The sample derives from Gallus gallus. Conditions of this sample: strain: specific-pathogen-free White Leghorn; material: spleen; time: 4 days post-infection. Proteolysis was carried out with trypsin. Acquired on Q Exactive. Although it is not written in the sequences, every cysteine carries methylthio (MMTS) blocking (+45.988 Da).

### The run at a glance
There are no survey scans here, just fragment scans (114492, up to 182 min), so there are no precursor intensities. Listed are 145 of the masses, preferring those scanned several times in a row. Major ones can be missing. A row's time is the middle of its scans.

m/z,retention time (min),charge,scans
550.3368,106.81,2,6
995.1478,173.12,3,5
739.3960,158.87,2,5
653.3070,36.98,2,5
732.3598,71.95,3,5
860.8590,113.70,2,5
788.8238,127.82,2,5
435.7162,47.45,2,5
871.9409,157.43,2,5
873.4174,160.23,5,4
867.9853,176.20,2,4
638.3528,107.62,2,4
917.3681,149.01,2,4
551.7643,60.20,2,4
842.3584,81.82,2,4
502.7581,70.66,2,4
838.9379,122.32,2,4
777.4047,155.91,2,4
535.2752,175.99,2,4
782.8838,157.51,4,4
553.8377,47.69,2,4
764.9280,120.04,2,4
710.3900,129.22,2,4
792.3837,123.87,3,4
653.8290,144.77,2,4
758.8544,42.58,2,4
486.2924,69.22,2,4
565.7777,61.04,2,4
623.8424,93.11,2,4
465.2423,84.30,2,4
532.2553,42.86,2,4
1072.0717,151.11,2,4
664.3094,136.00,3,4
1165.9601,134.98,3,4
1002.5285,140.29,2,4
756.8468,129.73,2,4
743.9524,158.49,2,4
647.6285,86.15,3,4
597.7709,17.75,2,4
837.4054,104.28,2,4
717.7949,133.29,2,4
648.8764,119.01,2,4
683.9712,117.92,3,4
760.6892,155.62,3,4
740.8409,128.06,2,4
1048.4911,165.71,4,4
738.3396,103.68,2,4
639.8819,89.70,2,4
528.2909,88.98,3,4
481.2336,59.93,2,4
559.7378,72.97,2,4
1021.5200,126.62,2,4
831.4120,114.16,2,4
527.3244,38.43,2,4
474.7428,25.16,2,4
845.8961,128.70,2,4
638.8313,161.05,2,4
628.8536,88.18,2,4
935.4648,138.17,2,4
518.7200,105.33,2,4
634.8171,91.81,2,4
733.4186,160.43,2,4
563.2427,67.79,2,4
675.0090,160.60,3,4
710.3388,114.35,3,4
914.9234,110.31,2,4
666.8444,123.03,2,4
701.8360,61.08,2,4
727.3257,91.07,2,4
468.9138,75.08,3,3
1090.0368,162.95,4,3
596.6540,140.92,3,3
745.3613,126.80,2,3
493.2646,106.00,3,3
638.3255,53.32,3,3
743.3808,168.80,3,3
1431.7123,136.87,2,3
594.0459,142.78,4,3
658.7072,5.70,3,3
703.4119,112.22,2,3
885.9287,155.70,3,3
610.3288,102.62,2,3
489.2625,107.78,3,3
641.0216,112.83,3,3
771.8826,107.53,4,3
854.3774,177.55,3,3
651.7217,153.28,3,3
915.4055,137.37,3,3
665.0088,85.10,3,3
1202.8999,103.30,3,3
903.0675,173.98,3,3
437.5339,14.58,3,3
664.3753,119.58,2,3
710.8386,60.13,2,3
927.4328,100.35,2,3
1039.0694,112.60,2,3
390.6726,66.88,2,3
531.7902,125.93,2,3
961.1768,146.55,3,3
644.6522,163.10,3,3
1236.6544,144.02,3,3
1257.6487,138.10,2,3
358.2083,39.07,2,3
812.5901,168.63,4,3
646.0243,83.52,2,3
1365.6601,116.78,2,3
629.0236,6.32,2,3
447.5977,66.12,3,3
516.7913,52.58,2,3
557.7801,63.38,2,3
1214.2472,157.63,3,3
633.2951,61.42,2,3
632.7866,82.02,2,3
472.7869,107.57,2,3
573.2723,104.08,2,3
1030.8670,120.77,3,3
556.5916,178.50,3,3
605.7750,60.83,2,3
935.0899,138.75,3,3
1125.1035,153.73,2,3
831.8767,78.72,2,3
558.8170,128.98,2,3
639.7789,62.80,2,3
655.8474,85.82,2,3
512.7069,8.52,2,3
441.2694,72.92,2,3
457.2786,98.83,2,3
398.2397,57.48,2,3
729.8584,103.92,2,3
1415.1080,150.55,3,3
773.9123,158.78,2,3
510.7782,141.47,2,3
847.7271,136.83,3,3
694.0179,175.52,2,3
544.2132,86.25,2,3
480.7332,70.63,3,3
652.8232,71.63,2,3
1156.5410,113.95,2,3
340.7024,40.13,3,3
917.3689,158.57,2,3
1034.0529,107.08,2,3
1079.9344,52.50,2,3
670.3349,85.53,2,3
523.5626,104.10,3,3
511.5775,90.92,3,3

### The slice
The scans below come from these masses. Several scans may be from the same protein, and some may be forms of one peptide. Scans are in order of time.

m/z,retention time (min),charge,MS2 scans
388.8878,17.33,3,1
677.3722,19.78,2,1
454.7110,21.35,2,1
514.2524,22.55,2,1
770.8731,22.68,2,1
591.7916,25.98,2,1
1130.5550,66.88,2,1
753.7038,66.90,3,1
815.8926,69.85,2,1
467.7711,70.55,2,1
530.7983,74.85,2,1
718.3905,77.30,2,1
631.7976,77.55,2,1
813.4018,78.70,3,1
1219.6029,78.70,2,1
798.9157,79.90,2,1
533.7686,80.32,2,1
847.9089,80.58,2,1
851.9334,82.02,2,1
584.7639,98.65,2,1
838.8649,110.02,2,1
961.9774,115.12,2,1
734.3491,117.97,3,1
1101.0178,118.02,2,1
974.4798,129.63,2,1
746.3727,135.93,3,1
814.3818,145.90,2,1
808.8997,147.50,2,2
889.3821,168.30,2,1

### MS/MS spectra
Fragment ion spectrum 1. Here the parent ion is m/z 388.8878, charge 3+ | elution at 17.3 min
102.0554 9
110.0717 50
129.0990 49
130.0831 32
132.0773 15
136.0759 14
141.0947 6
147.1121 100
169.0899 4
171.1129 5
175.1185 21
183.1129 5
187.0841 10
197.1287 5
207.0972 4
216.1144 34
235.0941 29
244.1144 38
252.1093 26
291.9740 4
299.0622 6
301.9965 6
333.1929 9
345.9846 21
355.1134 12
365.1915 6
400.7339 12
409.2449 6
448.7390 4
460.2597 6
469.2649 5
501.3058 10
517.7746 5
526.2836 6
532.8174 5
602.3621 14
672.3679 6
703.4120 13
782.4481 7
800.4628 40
Best candidate: LNHPTTTRPK
Certainty: 0.99
Next best: none found
Assigned peaks:
147.1121 → y1
501.3058 → y4
602.3621 → y5
703.4120 → y6
800.4628 → y7
400.7339 → y7++
469.2649 → y8++
526.2836 → y9++
365.1915 → b3
782.4481 → y7-H2O
460.2597 → y8-H2O++
517.7746 → y9-NH3++
252.1093 → internal NH
110.0717 → Imm-H

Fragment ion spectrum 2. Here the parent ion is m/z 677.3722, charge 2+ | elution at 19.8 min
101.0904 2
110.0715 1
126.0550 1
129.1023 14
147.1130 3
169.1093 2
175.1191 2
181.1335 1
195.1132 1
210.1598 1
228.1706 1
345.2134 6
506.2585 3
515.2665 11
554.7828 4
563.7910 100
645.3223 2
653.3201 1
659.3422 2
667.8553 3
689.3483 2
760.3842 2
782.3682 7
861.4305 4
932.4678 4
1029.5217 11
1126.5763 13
Best candidate: KVPPATASQEPTK
Certainty: 0.99
Next best: none found
Assigned peaks:
147.1130 → y1
345.2134 → y3
689.3483 → y6
760.3842 → y7
861.4305 → y8
932.4678 → y9
1029.5217 → y10
515.2665 → y10++
1126.5763 → y11
563.7910 → y11++
228.1706 → b2
129.1023 → y1-H2O
506.2585 → y10-H2O++
554.7828 → y11-H2O++
210.1598 → b2-H2O
195.1132 → internal PP

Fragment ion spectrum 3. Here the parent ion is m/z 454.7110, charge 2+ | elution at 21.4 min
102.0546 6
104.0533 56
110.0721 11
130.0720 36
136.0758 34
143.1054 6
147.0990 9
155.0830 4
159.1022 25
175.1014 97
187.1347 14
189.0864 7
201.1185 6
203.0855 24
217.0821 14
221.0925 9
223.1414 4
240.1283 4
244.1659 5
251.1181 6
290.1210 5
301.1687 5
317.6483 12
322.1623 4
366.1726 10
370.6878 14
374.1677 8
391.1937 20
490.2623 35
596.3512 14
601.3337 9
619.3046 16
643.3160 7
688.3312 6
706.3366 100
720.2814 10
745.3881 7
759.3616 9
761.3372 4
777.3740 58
Best candidate: MASEVSER
Certainty: 0.99
Next best: none found
Assigned peaks:
391.1937 → y3
490.2623 → y4
619.3046 → y5
706.3366 → y6
777.3740 → y7
203.0855 → b2
374.1677 → y3-NH3
688.3312 → y6-H2O
759.3616 → y7-H2O
189.0864 → internal SE-CO
217.0821 → internal SE
102.0546 → Imm-E
104.0533 → Imm-M

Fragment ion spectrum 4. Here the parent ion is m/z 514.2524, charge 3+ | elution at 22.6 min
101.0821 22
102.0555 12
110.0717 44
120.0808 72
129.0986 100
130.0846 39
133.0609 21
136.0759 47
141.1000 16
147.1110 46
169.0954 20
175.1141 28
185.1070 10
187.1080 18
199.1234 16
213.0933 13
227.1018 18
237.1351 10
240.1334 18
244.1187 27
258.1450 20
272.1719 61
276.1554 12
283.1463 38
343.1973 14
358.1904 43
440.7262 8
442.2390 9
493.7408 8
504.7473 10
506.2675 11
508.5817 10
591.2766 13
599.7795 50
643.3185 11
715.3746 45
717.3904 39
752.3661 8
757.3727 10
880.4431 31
Best candidate: KDVPDSQQHMVEK
Certainty: 0.99
Next best: none found
Assigned peaks:
147.1110 → y1
276.1554 → y2
506.2675 → y4
643.3185 → y5
493.7408 → y8++
599.7795 → y10++
343.1973 → b3
130.0846 → y1-NH3
258.1450 → y2-H2O
227.1018 → b2-NH3
752.3661 → b7-H2O
508.5817 → prec-NH3+++
102.0555 → Imm-E
110.0717 → Imm-H

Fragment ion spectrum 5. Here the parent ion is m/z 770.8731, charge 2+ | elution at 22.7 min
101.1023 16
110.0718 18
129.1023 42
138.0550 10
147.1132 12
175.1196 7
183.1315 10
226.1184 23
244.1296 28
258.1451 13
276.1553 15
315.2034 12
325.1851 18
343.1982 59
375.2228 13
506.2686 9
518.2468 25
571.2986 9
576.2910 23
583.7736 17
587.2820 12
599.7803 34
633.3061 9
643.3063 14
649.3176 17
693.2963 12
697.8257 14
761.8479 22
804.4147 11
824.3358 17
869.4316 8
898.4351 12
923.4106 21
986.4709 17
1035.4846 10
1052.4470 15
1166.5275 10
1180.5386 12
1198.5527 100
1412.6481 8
The same neutral mass as scan 4, at another charge and at about the same time. Shared peaks include that scan's b3, y1, y2, y4 and y10++.
Best candidate: KDVPDSQQHMVEK
Certainty: 0.99
Next best: none found
Assigned peaks:
147.1132 → y1
276.1553 → y2
375.2228 → y3
506.2686 → y4
986.4709 → y8
1198.5527 → y10
599.7803 → y10++
649.3176 → y11++
1412.6481 → y12
244.1296 → b2
343.1982 → b3
898.4351 → b8
1035.4846 → b9
518.2468 → b9++
1166.5275 → b10
583.7736 → b10++
633.3061 → b11++
697.8257 → b12++
129.1023 → y1-H2O
258.1451 → y2-H2O
1180.5386 → y10-H2O
226.1184 → b2-H2O
325.1851 → b3-H2O
315.2034 → a3
693.2963 → internal PDSQQH
110.0718 → Imm-H

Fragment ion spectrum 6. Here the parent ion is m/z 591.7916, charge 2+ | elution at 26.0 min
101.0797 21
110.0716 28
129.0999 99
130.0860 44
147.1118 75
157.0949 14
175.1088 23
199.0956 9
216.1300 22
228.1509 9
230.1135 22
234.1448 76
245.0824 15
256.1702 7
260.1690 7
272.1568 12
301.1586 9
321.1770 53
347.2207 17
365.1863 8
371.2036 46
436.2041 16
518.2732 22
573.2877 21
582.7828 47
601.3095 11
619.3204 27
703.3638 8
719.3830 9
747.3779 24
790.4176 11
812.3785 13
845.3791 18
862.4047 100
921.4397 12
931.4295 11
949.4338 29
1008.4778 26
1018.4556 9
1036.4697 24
Best candidate: RVDFTQDSSK
Certainty: 0.99
Next best: none found
Assigned peaks:
147.1118 → y1
234.1448 → y2
321.1770 → y3
436.2041 → y4
812.3785 → y7
371.2036 → b3
518.2732 → b4
619.3204 → b5
747.3779 → b6
862.4047 → b7
949.4338 → b8
1036.4697 → b9
130.0860 → y1-NH3
601.3095 → b5-H2O
301.1586 → b5-H2O++
365.1863 → b6-H2O++
845.3791 → b7-NH3
931.4295 → b8-H2O
1018.4556 → b9-H2O
719.3830 → a6
921.4397 → a8
1008.4778 → a9
582.7828 → prec-H2O++
230.1135 → internal TQ

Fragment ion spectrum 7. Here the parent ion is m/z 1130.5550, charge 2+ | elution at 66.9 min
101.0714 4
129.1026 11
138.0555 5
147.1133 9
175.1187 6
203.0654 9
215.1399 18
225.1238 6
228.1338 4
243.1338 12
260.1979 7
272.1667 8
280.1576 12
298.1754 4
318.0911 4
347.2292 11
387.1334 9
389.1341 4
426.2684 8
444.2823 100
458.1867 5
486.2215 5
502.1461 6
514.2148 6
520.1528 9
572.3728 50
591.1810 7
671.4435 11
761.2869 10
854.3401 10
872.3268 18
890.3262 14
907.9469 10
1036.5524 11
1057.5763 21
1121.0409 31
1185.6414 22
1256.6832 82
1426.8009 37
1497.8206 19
Best candidate: ELSDSDDAGIAQEEQVKPSLK isolated at M+1
Certainty: 0.99
Next best: none found
Assigned peaks:
147.1133 → y1
260.1979 → y2
347.2292 → y3
444.2823 → y4
572.3728 → y5
671.4435 → y6
1057.5763 → y9
1185.6414 → y10
1256.6832 → y11
1426.8009 → y13
1497.8206 → y14
907.9469 → y17++
243.1338 → b2
890.3262 → b9
129.1026 → y1-H2O
426.2684 → y4-H2O
225.1238 → b2-H2O
514.2148 → b5-H2O
872.3268 → b9-H2O
215.1399 → a2
1121.0409 → prec-H2O++
203.0654 → internal SD
228.1338 → internal QV
298.1754 → internal PSL
318.0911 → internal DSD
458.1867 → internal AQEE
486.2215 → internal EEQV
101.0714 → Imm-Q

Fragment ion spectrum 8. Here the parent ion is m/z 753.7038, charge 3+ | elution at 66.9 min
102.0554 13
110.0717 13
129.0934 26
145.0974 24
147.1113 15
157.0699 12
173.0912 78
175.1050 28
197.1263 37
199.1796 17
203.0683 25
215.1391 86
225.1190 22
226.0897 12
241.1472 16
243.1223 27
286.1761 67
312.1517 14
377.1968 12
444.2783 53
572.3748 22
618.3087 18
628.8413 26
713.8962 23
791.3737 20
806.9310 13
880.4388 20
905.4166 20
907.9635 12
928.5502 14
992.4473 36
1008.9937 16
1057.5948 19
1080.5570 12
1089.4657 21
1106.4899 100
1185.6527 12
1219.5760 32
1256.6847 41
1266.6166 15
Best candidate: ELSDSDDAGIAQEEQVKPSLK
Certainty: 0.99
Next best: none found
Assigned peaks:
147.1113 → y1
444.2783 → y4
572.3748 → y5
928.5502 → y8
1057.5948 → y9
1185.6527 → y10
1256.6847 → y11
628.8413 → y11++
713.8962 → y13++
806.9310 → y15++
907.9635 → y17++
1008.9937 → y19++
225.1190 → b2-H2O
312.1517 → b3-H2O
102.0554 → a1
215.1391 → a2
Another precursor seems to contribute: TALINSNGEEVAMR, 2+, precursor 752.87. Ions: b2 173.0912, b3 286.1761, y3 377.1968, y7 791.3737, y8 905.4166, y9 992.4473, y10 1106.4899, y11 1219.5760

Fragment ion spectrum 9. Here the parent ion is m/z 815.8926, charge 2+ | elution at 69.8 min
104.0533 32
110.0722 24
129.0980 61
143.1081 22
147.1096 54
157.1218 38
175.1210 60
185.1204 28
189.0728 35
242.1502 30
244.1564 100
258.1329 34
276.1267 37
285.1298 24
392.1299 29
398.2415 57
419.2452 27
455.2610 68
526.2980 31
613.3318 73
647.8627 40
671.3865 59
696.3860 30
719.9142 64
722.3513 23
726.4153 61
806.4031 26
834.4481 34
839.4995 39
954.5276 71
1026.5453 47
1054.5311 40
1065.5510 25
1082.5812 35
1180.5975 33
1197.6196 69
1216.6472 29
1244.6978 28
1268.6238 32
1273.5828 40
Best candidate: MGSSADQDLLSAGPGPK
Certainty: 0.99
Next best: none found
Assigned peaks:
398.2415 → y4
455.2610 → y5
526.2980 → y6
613.3318 → y7
726.4153 → y8
839.4995 → y9
954.5276 → y10
1082.5812 → y11
1197.6196 → y12
189.0728 → b2
1065.5510 → y11-NH3
1180.5975 → y12-NH3
104.0533 → Imm-M

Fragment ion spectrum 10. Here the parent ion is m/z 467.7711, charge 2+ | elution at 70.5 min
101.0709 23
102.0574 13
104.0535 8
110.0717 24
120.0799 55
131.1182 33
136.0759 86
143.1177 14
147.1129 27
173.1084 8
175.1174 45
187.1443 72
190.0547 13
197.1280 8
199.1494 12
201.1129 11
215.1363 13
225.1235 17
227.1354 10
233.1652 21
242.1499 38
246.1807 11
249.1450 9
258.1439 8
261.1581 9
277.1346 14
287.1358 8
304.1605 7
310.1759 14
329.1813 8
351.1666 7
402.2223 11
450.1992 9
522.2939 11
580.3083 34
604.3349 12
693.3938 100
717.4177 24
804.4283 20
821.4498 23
Best candidate: IQLIYER
Certainty: 0.99
Next best: none found
Assigned peaks:
175.1174 → y1
304.1605 → y2
580.3083 → y4
693.3938 → y5
821.4498 → y6
242.1499 → b2
287.1358 → y2-NH3
450.1992 → y3-NH3
804.4283 → y6-NH3
402.2223 → y6-H2O++
225.1235 → b2-NH3
101.0709 → Imm-Q
136.0759 → Imm-Y

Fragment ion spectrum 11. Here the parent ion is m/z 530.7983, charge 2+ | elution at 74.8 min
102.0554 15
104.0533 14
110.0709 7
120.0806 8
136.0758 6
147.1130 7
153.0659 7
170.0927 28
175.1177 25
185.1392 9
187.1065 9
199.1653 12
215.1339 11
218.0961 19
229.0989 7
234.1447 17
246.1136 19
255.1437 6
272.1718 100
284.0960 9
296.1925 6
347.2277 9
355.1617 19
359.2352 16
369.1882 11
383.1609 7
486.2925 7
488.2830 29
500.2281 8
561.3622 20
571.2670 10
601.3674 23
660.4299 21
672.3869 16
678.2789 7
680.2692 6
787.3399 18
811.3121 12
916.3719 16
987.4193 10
Best candidate: EGDVVTLISK
Certainty: 0.99
Next best: none found
Assigned peaks:
147.1130 → y1
234.1447 → y2
347.2277 → y3
561.3622 → y5
660.4299 → y6
383.1609 → b4-H2O
102.0554 → a1

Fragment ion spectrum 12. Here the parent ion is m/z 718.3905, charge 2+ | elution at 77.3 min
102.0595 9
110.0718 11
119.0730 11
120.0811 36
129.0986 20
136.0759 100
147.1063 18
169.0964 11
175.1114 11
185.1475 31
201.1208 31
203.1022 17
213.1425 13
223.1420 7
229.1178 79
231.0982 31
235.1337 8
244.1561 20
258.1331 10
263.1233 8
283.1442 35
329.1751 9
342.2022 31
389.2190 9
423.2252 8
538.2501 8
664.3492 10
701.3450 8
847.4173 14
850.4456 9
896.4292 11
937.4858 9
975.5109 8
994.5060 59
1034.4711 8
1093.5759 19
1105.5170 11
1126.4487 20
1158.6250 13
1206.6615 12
Best candidate: VELVGSSVSSTLEK isolated at M+1
Certainty: 0.90
Next best: none found
Assigned peaks:
664.3492 → y6
850.4456 → y8
937.4858 → y9
994.5060 → y10
1093.5759 → y11
1206.6615 → y12
229.1178 → b2
342.2022 → b3
201.1208 → a2

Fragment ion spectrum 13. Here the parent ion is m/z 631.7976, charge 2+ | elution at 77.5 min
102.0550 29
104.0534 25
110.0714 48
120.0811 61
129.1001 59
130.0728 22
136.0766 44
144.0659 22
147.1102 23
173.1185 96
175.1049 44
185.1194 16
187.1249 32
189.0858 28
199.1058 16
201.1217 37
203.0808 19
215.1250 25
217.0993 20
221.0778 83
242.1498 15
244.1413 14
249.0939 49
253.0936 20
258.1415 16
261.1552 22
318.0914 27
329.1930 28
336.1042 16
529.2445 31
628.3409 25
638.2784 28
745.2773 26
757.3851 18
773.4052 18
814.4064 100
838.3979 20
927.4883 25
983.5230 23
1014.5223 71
Best candidate: CVSLGEVAEGPR
Certainty: 0.99
Next best: none found
Assigned peaks:
329.1930 → y3
628.3409 → y6
757.3851 → y7
814.4064 → y8
927.4883 → y9
1014.5223 → y10
336.1042 → b3
318.0914 → b3-H2O
221.0778 → a2
102.0550 → Imm-E

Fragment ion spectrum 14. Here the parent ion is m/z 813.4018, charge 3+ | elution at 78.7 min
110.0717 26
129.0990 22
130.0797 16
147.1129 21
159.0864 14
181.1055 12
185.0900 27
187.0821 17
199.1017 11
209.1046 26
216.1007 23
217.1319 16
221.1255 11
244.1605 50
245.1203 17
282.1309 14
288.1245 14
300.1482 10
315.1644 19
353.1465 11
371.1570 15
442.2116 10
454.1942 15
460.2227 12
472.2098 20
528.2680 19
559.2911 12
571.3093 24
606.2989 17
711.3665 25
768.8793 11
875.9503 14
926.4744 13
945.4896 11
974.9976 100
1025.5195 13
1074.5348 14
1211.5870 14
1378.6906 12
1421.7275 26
Best candidate: ADTTTPTTIDPIHESSSLPTEPK
Certainty: 0.99
Next best: none found
Assigned peaks:
147.1129 → y1
571.3093 → y5
945.4896 → y9
1074.5348 → y10
1211.5870 → y11
606.2989 → y11++
1421.7275 → y13
711.3665 → y13++
768.8793 → y14++
875.9503 → y16++
926.4744 → y17++
974.9976 → y18++
1025.5195 → y19++
371.1570 → b4-H2O
472.2098 → b5-H2O
528.2680 → internal PTTID
110.0717 → Imm-H

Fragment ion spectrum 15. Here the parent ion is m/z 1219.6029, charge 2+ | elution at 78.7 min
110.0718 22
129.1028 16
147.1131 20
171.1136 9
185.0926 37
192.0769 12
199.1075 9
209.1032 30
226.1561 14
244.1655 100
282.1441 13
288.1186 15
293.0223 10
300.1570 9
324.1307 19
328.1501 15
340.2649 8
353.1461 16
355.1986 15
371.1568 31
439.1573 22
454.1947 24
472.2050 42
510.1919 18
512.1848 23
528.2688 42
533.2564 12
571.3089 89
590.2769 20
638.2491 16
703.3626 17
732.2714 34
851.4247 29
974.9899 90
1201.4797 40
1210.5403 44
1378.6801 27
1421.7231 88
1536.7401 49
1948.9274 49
Same neutral mass as scan 14, at another charge and at about the same time. Shared peaks include that scan's y1, y5, y13 and y18++.
Best candidate: ADTTTPTTIDPIHESSSLPTEPK
Certainty: 0.90
Next best: none found
Assigned peaks:
147.1131 → y1
244.1655 → y2
571.3089 → y5
1421.7231 → y13
1536.7401 → y14
974.9899 → y18++
288.1186 → b3
129.1028 → y1-H2O
226.1561 → y2-H2O
355.1986 → y3-H2O
371.1568 → b4-H2O
472.2050 → b5-H2O
171.1136 → internal TP-CO
199.1075 → internal TP
282.1441 → internal TTP-H2O
300.1570 → internal TTP
328.1501 → internal PTE
528.2688 → internal PTTID
110.0718 → Imm-H

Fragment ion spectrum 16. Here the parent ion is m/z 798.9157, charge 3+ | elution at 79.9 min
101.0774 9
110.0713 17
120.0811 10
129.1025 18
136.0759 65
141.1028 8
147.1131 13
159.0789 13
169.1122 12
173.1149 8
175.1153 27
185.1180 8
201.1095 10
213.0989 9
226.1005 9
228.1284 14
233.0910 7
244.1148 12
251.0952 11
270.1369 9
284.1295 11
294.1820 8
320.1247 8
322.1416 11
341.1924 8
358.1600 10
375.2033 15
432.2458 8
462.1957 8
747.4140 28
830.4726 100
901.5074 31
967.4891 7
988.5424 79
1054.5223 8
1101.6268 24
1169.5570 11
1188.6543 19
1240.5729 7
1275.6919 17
Best candidate: unidentified
Part of the spectrum fits: SAYSSLSAPVSSVSVR, 2+, precursor 798.92. Ions: b3 322.1416, y8 830.4726, y9 901.5074, y10 988.5424, y11 1101.6268, y12 1188.6543, y13 1275.6919

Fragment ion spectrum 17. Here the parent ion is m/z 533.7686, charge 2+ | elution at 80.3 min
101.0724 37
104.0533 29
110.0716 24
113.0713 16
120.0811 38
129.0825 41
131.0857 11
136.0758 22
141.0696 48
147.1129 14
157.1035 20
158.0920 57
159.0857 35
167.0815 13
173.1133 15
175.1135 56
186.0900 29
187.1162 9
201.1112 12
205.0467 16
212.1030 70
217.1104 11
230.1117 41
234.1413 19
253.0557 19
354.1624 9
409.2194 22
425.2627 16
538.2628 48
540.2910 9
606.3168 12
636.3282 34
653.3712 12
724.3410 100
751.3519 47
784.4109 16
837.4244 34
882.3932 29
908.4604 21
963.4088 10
Best candidate: GTALWEAYR
Certainty: 0.99
Next best: none found
Assigned peaks:
409.2194 → y3
538.2628 → y4
724.3410 → y5
837.4244 → y6
908.4604 → y7
230.1117 → b3
158.0920 → y1-NH3
354.1624 → y5-NH3++
212.1030 → b3-H2O
136.0758 → Imm-Y

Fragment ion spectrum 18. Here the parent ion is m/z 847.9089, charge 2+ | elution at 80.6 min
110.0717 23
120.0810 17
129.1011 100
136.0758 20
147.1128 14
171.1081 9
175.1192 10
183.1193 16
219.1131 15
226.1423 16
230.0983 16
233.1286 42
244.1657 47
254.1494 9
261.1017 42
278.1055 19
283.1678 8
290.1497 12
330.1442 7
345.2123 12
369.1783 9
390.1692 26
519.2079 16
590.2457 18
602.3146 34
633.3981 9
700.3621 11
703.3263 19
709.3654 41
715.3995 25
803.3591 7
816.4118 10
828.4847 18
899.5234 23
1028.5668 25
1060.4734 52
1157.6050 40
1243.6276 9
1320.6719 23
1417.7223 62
Best candidate: CKPYEEALLGAETPK
Certainty: 0.99
Next best: none found
Assigned peaks:
147.1128 → y1
244.1657 → y2
345.2123 → y3
602.3146 → y6
715.3995 → y7
828.4847 → y8
899.5234 → y9
1028.5668 → y10
1157.6050 → y11
1320.6719 → y12
1417.7223 → y13
709.3654 → y13++
129.1011 → y1-H2O
700.3621 → y13-H2O++
390.1692 → internal PYE
519.2079 → internal PYEE
590.2457 → internal PYEEA
703.3263 → internal PYEEAL
136.0758 → Imm-Y

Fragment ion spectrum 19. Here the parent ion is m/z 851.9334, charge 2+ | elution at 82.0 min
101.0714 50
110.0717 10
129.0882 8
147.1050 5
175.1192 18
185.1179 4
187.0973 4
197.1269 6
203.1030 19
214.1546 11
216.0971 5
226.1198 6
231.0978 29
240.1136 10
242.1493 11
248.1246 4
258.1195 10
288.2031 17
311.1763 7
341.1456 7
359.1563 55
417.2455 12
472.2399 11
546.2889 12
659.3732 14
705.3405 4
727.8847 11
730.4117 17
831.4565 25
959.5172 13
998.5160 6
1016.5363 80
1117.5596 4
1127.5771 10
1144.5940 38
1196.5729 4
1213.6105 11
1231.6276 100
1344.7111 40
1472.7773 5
Best candidate: TEQLSQGQTALEELR
Certainty: 0.99
Next best: none found
Assigned peaks:
175.1192 → y1
288.2031 → y2
417.2455 → y3
546.2889 → y4
659.3732 → y5
730.4117 → y6
831.4565 → y7
959.5172 → y8
1016.5363 → y9
1144.5940 → y10
1231.6276 → y11
1344.7111 → y12
1472.7773 → y13
231.0978 → b2
359.1563 → b3
472.2399 → b4
1127.5771 → y10-NH3
1213.6105 → y11-H2O
727.8847 → y13-H2O++
341.1456 → b3-H2O
203.1030 → a2
214.1546 → internal QL-CO
216.0971 → internal SQ
242.1493 → internal QL
101.0714 → Imm-Q

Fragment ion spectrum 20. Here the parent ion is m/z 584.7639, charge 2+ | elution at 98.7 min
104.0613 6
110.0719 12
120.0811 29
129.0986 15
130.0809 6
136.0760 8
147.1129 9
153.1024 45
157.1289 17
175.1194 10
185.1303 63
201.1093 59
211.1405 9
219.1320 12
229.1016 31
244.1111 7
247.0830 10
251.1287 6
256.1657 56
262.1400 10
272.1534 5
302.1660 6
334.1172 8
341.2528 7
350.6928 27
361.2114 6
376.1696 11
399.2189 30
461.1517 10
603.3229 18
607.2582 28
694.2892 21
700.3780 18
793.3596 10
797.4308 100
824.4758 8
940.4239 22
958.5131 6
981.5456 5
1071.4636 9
Best candidate: PMFVSPCVDK
Certainty: 0.99
Next best: none found
Assigned peaks:
147.1129 → y1
262.1400 → y2
361.2114 → y3
607.2582 → y5
694.2892 → y6
793.3596 → y7
940.4239 → y8
1071.4636 → y9
229.1016 → b2
376.1696 → b3
461.1517 → internal PCVD
120.0811 → Imm-F

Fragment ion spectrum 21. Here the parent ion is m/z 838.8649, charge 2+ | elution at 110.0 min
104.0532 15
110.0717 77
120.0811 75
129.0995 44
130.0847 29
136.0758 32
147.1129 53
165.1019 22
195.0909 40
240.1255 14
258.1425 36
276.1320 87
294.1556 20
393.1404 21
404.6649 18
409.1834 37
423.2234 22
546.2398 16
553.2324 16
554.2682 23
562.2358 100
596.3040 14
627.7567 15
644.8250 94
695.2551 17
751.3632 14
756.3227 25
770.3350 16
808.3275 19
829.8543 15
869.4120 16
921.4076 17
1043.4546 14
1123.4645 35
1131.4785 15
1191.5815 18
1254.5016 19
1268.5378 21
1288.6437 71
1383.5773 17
Best candidate: HGVDHCIISDMFEK
Certainty: 0.99
Next best: none found
Assigned peaks:
147.1129 → y1
423.2234 → y3
554.2682 → y4
756.3227 → y6
869.4120 → y7
1131.4785 → y9
1268.5378 → y10
1383.5773 → y11
770.3350 → y13++
294.1556 → b3
409.1834 → b4
546.2398 → b5
808.3275 → b7
404.6649 → b7++
921.4076 → b8
1123.4645 → b10
562.2358 → b10++
1254.5016 → b11
627.7567 → b11++
130.0847 → y1-NH3
258.1425 → y2-H2O
553.2324 → b10-H2O++
829.8543 → prec-H2O++
104.0532 → Imm-M
110.0717 → Imm-H
120.0811 → Imm-F

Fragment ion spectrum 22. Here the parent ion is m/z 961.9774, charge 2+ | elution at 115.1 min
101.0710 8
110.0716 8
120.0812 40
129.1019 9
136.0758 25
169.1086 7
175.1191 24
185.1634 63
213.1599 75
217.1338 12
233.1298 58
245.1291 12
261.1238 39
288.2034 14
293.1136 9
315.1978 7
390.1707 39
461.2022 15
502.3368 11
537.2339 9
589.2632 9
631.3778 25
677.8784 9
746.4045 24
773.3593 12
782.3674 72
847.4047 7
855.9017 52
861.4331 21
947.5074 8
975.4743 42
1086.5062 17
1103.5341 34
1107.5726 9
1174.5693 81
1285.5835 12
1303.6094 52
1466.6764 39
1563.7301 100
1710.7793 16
Best candidate: VIFPYEAQNDDELTIR
Certainty: 0.99
Next best: none found
Assigned peaks:
175.1191 → y1
288.2034 → y2
502.3368 → y4
631.3778 → y5
746.4045 → y6
861.4331 → y7
975.4743 → y8
1103.5341 → y9
1174.5693 → y10
1303.6094 → y11
1466.6764 → y12
1563.7301 → y13
782.3674 → y13++
855.9017 → y14++
213.1599 → b2
1086.5062 → y9-NH3
773.3593 → y13-H2O++
185.1634 → a2
217.1338 → internal FP-CO
233.1298 → internal PY-CO
245.1291 → internal FP
261.1238 → internal PY
293.1136 → internal YE
461.2022 → internal PYEA
537.2339 → internal FPYE
589.2632 → internal PYEAQ
101.0710 → Imm-Q
120.0812 → Imm-F
136.0758 → Imm-Y

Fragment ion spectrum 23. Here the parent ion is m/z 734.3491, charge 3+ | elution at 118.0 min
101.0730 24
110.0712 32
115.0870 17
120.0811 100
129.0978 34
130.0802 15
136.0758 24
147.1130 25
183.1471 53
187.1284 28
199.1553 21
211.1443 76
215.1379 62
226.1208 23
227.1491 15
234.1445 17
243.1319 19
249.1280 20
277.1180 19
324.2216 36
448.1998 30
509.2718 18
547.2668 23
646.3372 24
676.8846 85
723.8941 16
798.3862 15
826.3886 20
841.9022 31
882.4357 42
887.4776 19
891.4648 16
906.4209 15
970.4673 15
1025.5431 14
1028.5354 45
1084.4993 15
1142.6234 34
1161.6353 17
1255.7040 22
Best candidate: ELFESCGEVSQVRPVFSNK
Certainty: 0.90
Next best: none found
Assigned peaks:
147.1130 → y1
1161.6353 → y10
723.8941 → y13++
798.3862 → y14++
841.9022 → y15++
906.4209 → y16++
243.1319 → b2
215.1379 → a2
120.0811 → Imm-F

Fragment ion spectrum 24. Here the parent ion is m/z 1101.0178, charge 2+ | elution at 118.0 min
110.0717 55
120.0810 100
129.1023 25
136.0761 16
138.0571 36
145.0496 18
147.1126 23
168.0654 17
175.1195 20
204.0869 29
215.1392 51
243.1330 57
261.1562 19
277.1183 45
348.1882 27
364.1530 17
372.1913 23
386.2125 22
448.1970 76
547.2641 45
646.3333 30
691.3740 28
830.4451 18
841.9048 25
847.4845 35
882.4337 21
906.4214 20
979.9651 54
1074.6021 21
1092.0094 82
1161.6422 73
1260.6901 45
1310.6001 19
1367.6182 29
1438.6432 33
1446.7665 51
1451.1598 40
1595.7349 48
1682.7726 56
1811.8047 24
The same neutral mass as scan 23, at another charge and at about the same time. Recurring here: that scan's b2, y1, y10, y15++ and y16++.
Best candidate: ELFESCGEVSQVRPVFSNK
Certainty: 0.99
Next best: none found
Assigned peaks:
147.1126 → y1
261.1562 → y2
348.1882 → y3
691.3740 → y6
847.4845 → y7
1074.6021 → y9
1161.6422 → y10
1260.6901 → y11
1446.7665 → y13
1682.7726 → y15
841.9048 → y15++
906.4214 → y16++
979.9651 → y17++
243.1330 → b2
129.1023 → y1-H2O
830.4451 → y7-NH3
372.1913 → b3-H2O
215.1392 → a2
1092.0094 → prec-H2O++
277.1183 → internal FE
120.0810 → Imm-F

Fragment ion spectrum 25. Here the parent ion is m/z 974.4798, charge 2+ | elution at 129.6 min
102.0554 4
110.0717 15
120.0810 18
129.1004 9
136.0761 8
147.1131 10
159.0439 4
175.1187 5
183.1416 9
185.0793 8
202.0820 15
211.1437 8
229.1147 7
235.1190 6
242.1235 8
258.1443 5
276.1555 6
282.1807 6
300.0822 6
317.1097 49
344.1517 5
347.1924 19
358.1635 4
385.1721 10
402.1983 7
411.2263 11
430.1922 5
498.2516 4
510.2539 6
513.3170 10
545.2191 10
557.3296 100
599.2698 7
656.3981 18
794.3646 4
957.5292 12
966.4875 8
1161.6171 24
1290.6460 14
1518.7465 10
Best candidate: SNDIDLEGFDSVVPIAEK
Certainty: 0.99
Next best: none found
Assigned peaks:
147.1131 → y1
276.1555 → y2
347.1924 → y3
557.3296 → y5
656.3981 → y6
957.5292 → y9
1161.6171 → y11
202.0820 → b2
317.1097 → b3
430.1922 → b4
545.2191 → b5
258.1443 → y2-H2O
300.0822 → b3-NH3
402.1983 → a4
211.1437 → internal PI
282.1807 → internal PIA
358.1635 → internal DLE
411.2263 → internal PIAE
102.0554 → Imm-E
120.0810 → Imm-F

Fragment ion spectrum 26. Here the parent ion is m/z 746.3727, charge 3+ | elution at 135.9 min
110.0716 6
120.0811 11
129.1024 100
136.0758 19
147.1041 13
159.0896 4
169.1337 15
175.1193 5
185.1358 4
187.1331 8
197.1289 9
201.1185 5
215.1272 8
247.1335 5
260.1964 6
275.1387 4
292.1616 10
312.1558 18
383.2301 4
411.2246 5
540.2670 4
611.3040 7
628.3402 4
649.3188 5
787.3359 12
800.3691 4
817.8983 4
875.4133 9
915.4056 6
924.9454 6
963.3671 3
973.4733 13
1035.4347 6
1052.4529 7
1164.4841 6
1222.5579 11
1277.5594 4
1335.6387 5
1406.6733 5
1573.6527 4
Best candidate: YKPVDVEALGLHDYCDIIK
Certainty: 0.99
Next best: none found
Assigned peaks:
260.1964 → y2
800.3691 → y6
1052.4529 → y8
1222.5579 → y10
1335.6387 → y11
1406.6733 → y12
817.8983 → y14++
924.9454 → y16++
973.4733 → y17++
649.3188 → y17+++
292.1616 → b2
129.1024 → y1-H2O
1035.4347 → y8-NH3
275.1387 → b2-NH3
312.1558 → internal PVD
411.2246 → internal PVDV
540.2670 → internal PVDVE
611.3040 → internal PVDVEA
110.0716 → Imm-H
136.0758 → Imm-Y

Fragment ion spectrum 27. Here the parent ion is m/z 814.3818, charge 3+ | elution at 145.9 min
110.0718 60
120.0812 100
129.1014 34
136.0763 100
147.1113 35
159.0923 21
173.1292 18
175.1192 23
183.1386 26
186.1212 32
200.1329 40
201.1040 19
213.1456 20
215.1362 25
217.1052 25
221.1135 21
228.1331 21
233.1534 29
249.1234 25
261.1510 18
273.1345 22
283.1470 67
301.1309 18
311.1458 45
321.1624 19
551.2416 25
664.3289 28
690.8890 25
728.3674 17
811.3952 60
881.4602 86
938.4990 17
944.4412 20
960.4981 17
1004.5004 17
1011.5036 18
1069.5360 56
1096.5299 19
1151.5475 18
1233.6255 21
Best candidate: VPGHYLVDDSDDDSLFINICR isolated at M+2
Certainty: 0.85
Next best: none found
Assigned peaks:
175.1192 → y1
551.2416 → y4
664.3289 → y5
811.3952 → y6
1011.5036 → y8
881.4602 → b8
110.0718 → Imm-H
120.0812 → Imm-F
136.0763 → Imm-Y

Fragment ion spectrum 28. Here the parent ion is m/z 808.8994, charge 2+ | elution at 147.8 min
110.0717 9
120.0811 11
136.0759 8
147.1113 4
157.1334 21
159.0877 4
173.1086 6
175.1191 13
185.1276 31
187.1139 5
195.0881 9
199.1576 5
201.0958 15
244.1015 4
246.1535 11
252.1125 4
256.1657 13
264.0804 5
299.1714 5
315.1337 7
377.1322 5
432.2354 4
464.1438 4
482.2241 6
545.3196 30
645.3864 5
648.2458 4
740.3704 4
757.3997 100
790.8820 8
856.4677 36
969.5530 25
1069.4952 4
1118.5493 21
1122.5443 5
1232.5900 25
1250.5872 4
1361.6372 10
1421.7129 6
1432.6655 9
Best candidate: ALAENCLVPDLWAR
Certainty: 0.99
Next best: none found
Assigned peaks:
175.1191 → y1
246.1535 → y2
432.2354 → y3
545.3196 → y4
757.3997 → y6
856.4677 → y7
969.5530 → y8
1118.5493 → y9
1232.5900 → y10
1361.6372 → y11
1432.6655 → y12
185.1276 → b2
256.1657 → b3
648.2458 → b6
740.3704 → y6-NH3
482.2241 → b5-NH3
157.1334 → a2
377.1322 → internal NCL

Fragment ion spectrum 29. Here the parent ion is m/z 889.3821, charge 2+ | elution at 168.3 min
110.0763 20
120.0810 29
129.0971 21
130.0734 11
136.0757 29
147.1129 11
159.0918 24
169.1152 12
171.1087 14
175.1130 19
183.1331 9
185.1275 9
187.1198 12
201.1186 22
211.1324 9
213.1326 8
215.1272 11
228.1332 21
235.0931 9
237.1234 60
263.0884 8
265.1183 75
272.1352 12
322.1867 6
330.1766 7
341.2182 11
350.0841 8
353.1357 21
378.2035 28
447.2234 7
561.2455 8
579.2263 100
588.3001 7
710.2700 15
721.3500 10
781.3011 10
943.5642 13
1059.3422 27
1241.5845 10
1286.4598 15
Best candidate: TYLLNICEAMPECGK isolated at M+1
Certainty: 0.99
Next best: none found
Assigned peaks:
147.1129 → y1
353.1357 → y3
579.2263 → y5
710.2700 → y6
781.3011 → y7
1059.3422 → y9
1286.4598 → y11
265.1183 → b2
378.2035 → b3
588.3001 → b5-NH3
237.1234 → a2
228.1332 → internal LN
235.0931 → internal IC-CO
263.0884 → internal IC
341.2182 → internal LLN
350.0841 → internal CEA
136.0757 → Imm-Y

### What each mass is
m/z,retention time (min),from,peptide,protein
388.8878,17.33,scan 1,LNHPTTTRPK,SH3 domain-containing kinase-binding protein 1 (Q5ZMQ7)
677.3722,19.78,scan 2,KVPPATASQEPTK,a variant or close relative of SH3 domain-containing kinase-binding protein 1 (Q5ZMQ7)
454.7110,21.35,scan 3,MASEVSER,SART3
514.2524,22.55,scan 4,KDVPDSQQHMVEK,BRD4
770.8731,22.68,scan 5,KDVPDSQQHMVEK,BRD4
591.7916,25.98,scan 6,RVDFTQDSSK,SART3
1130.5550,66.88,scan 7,ELSDSDDAGIAQEEQVKPSLK isolated at M+1,SH3 domain-containing kinase-binding protein 1 (Q5ZMQ7)
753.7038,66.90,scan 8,ELSDSDDAGIAQEEQVKPSLK,SH3 domain-containing kinase-binding protein 1 (Q5ZMQ7)
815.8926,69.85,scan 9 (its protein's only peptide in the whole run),MGSSADQDLLSAGPGPK,VAV2 (rests on one peptide)
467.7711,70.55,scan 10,IQLIYER,SART3
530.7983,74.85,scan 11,EGDVVTLISK,SH3 domain-containing kinase-binding protein 1 (Q5ZMQ7)
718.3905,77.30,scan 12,VELVGSSVSSTLEK isolated at M+1,SH3 domain-containing kinase-binding protein 1 (Q5ZMQ7)
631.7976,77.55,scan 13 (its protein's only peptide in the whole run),CVSLGEVAEGPR,IGF2R (rests on one peptide)
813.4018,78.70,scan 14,ADTTTPTTIDPIHESSSLPTEPK,BRD4
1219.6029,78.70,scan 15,ADTTTPTTIDPIHESSSLPTEPK,BRD4
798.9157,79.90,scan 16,unknown,-
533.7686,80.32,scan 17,GTALWEAYR,SART3
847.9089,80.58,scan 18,CKPYEEALLGAETPK,SART3
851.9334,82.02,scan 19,TEQLSQGQTALEELR,SH3 domain-containing kinase-binding protein 1 (Q5ZMQ7)
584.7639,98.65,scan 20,PMFVSPCVDK,SART3
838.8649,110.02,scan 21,HGVDHCIISDMFEK,SART3
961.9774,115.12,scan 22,VIFPYEAQNDDELTIR,SH3 domain-containing kinase-binding protein 1 (Q5ZMQ7)
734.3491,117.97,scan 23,ELFESCGEVSQVRPVFSNK,SART3
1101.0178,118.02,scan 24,ELFESCGEVSQVRPVFSNK,SART3
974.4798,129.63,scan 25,SNDIDLEGFDSVVPIAEK,SH3 domain-containing kinase-binding protein 1 (Q5ZMQ7)
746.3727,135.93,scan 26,YKPVDVEALGLHDYCDIIK,BRD4
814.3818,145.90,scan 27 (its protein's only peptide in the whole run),VPGHYLVDDSDDDSLFINICR isolated at M+2,IGF2R (rests on one peptide)
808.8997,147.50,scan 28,ALAENCLVPDLWAR,SART3
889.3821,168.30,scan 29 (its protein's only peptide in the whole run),TYLLNICEAMPECGK isolated at M+1,IGF2R (rests on one peptide)

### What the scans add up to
- Scans 1, 2, 7, 8, 11, 12, 19, 22 and 25: 8 peptides of SH3 domain-containing kinase-binding protein 1 (RCJMB04_1g20, Q5ZMQ7) or of its close relatives.
- Scans 3, 6, 10, 17, 18, 20, 21, 23, 24 and 28: 9 peptides of Spliceosome associated factor 3, U4/U6 recycling protein (SART3, A0A8V0ZQW6). These scans cover residues 114-121, 179-187, 268-282, 302-322, 365-378, 404-413, 696-714 and 746-755 of its 935 residues.
- Scans 4, 5, 14, 15 and 26: 3 peptides of Bromodomain containing 4 (BRD4, A0A8V0XER3). These scans cover residues 308-330, 349-361 and 392-410 of its 1378 residues.
- Scans 13, 27 and 29: 3 peptides of Insulin like growth factor 2 receptor (IGF2R, A0A8V0XQI9). These scans cover residues 269-289, 1041-1055 and 1473-1484 of its 2532 residues.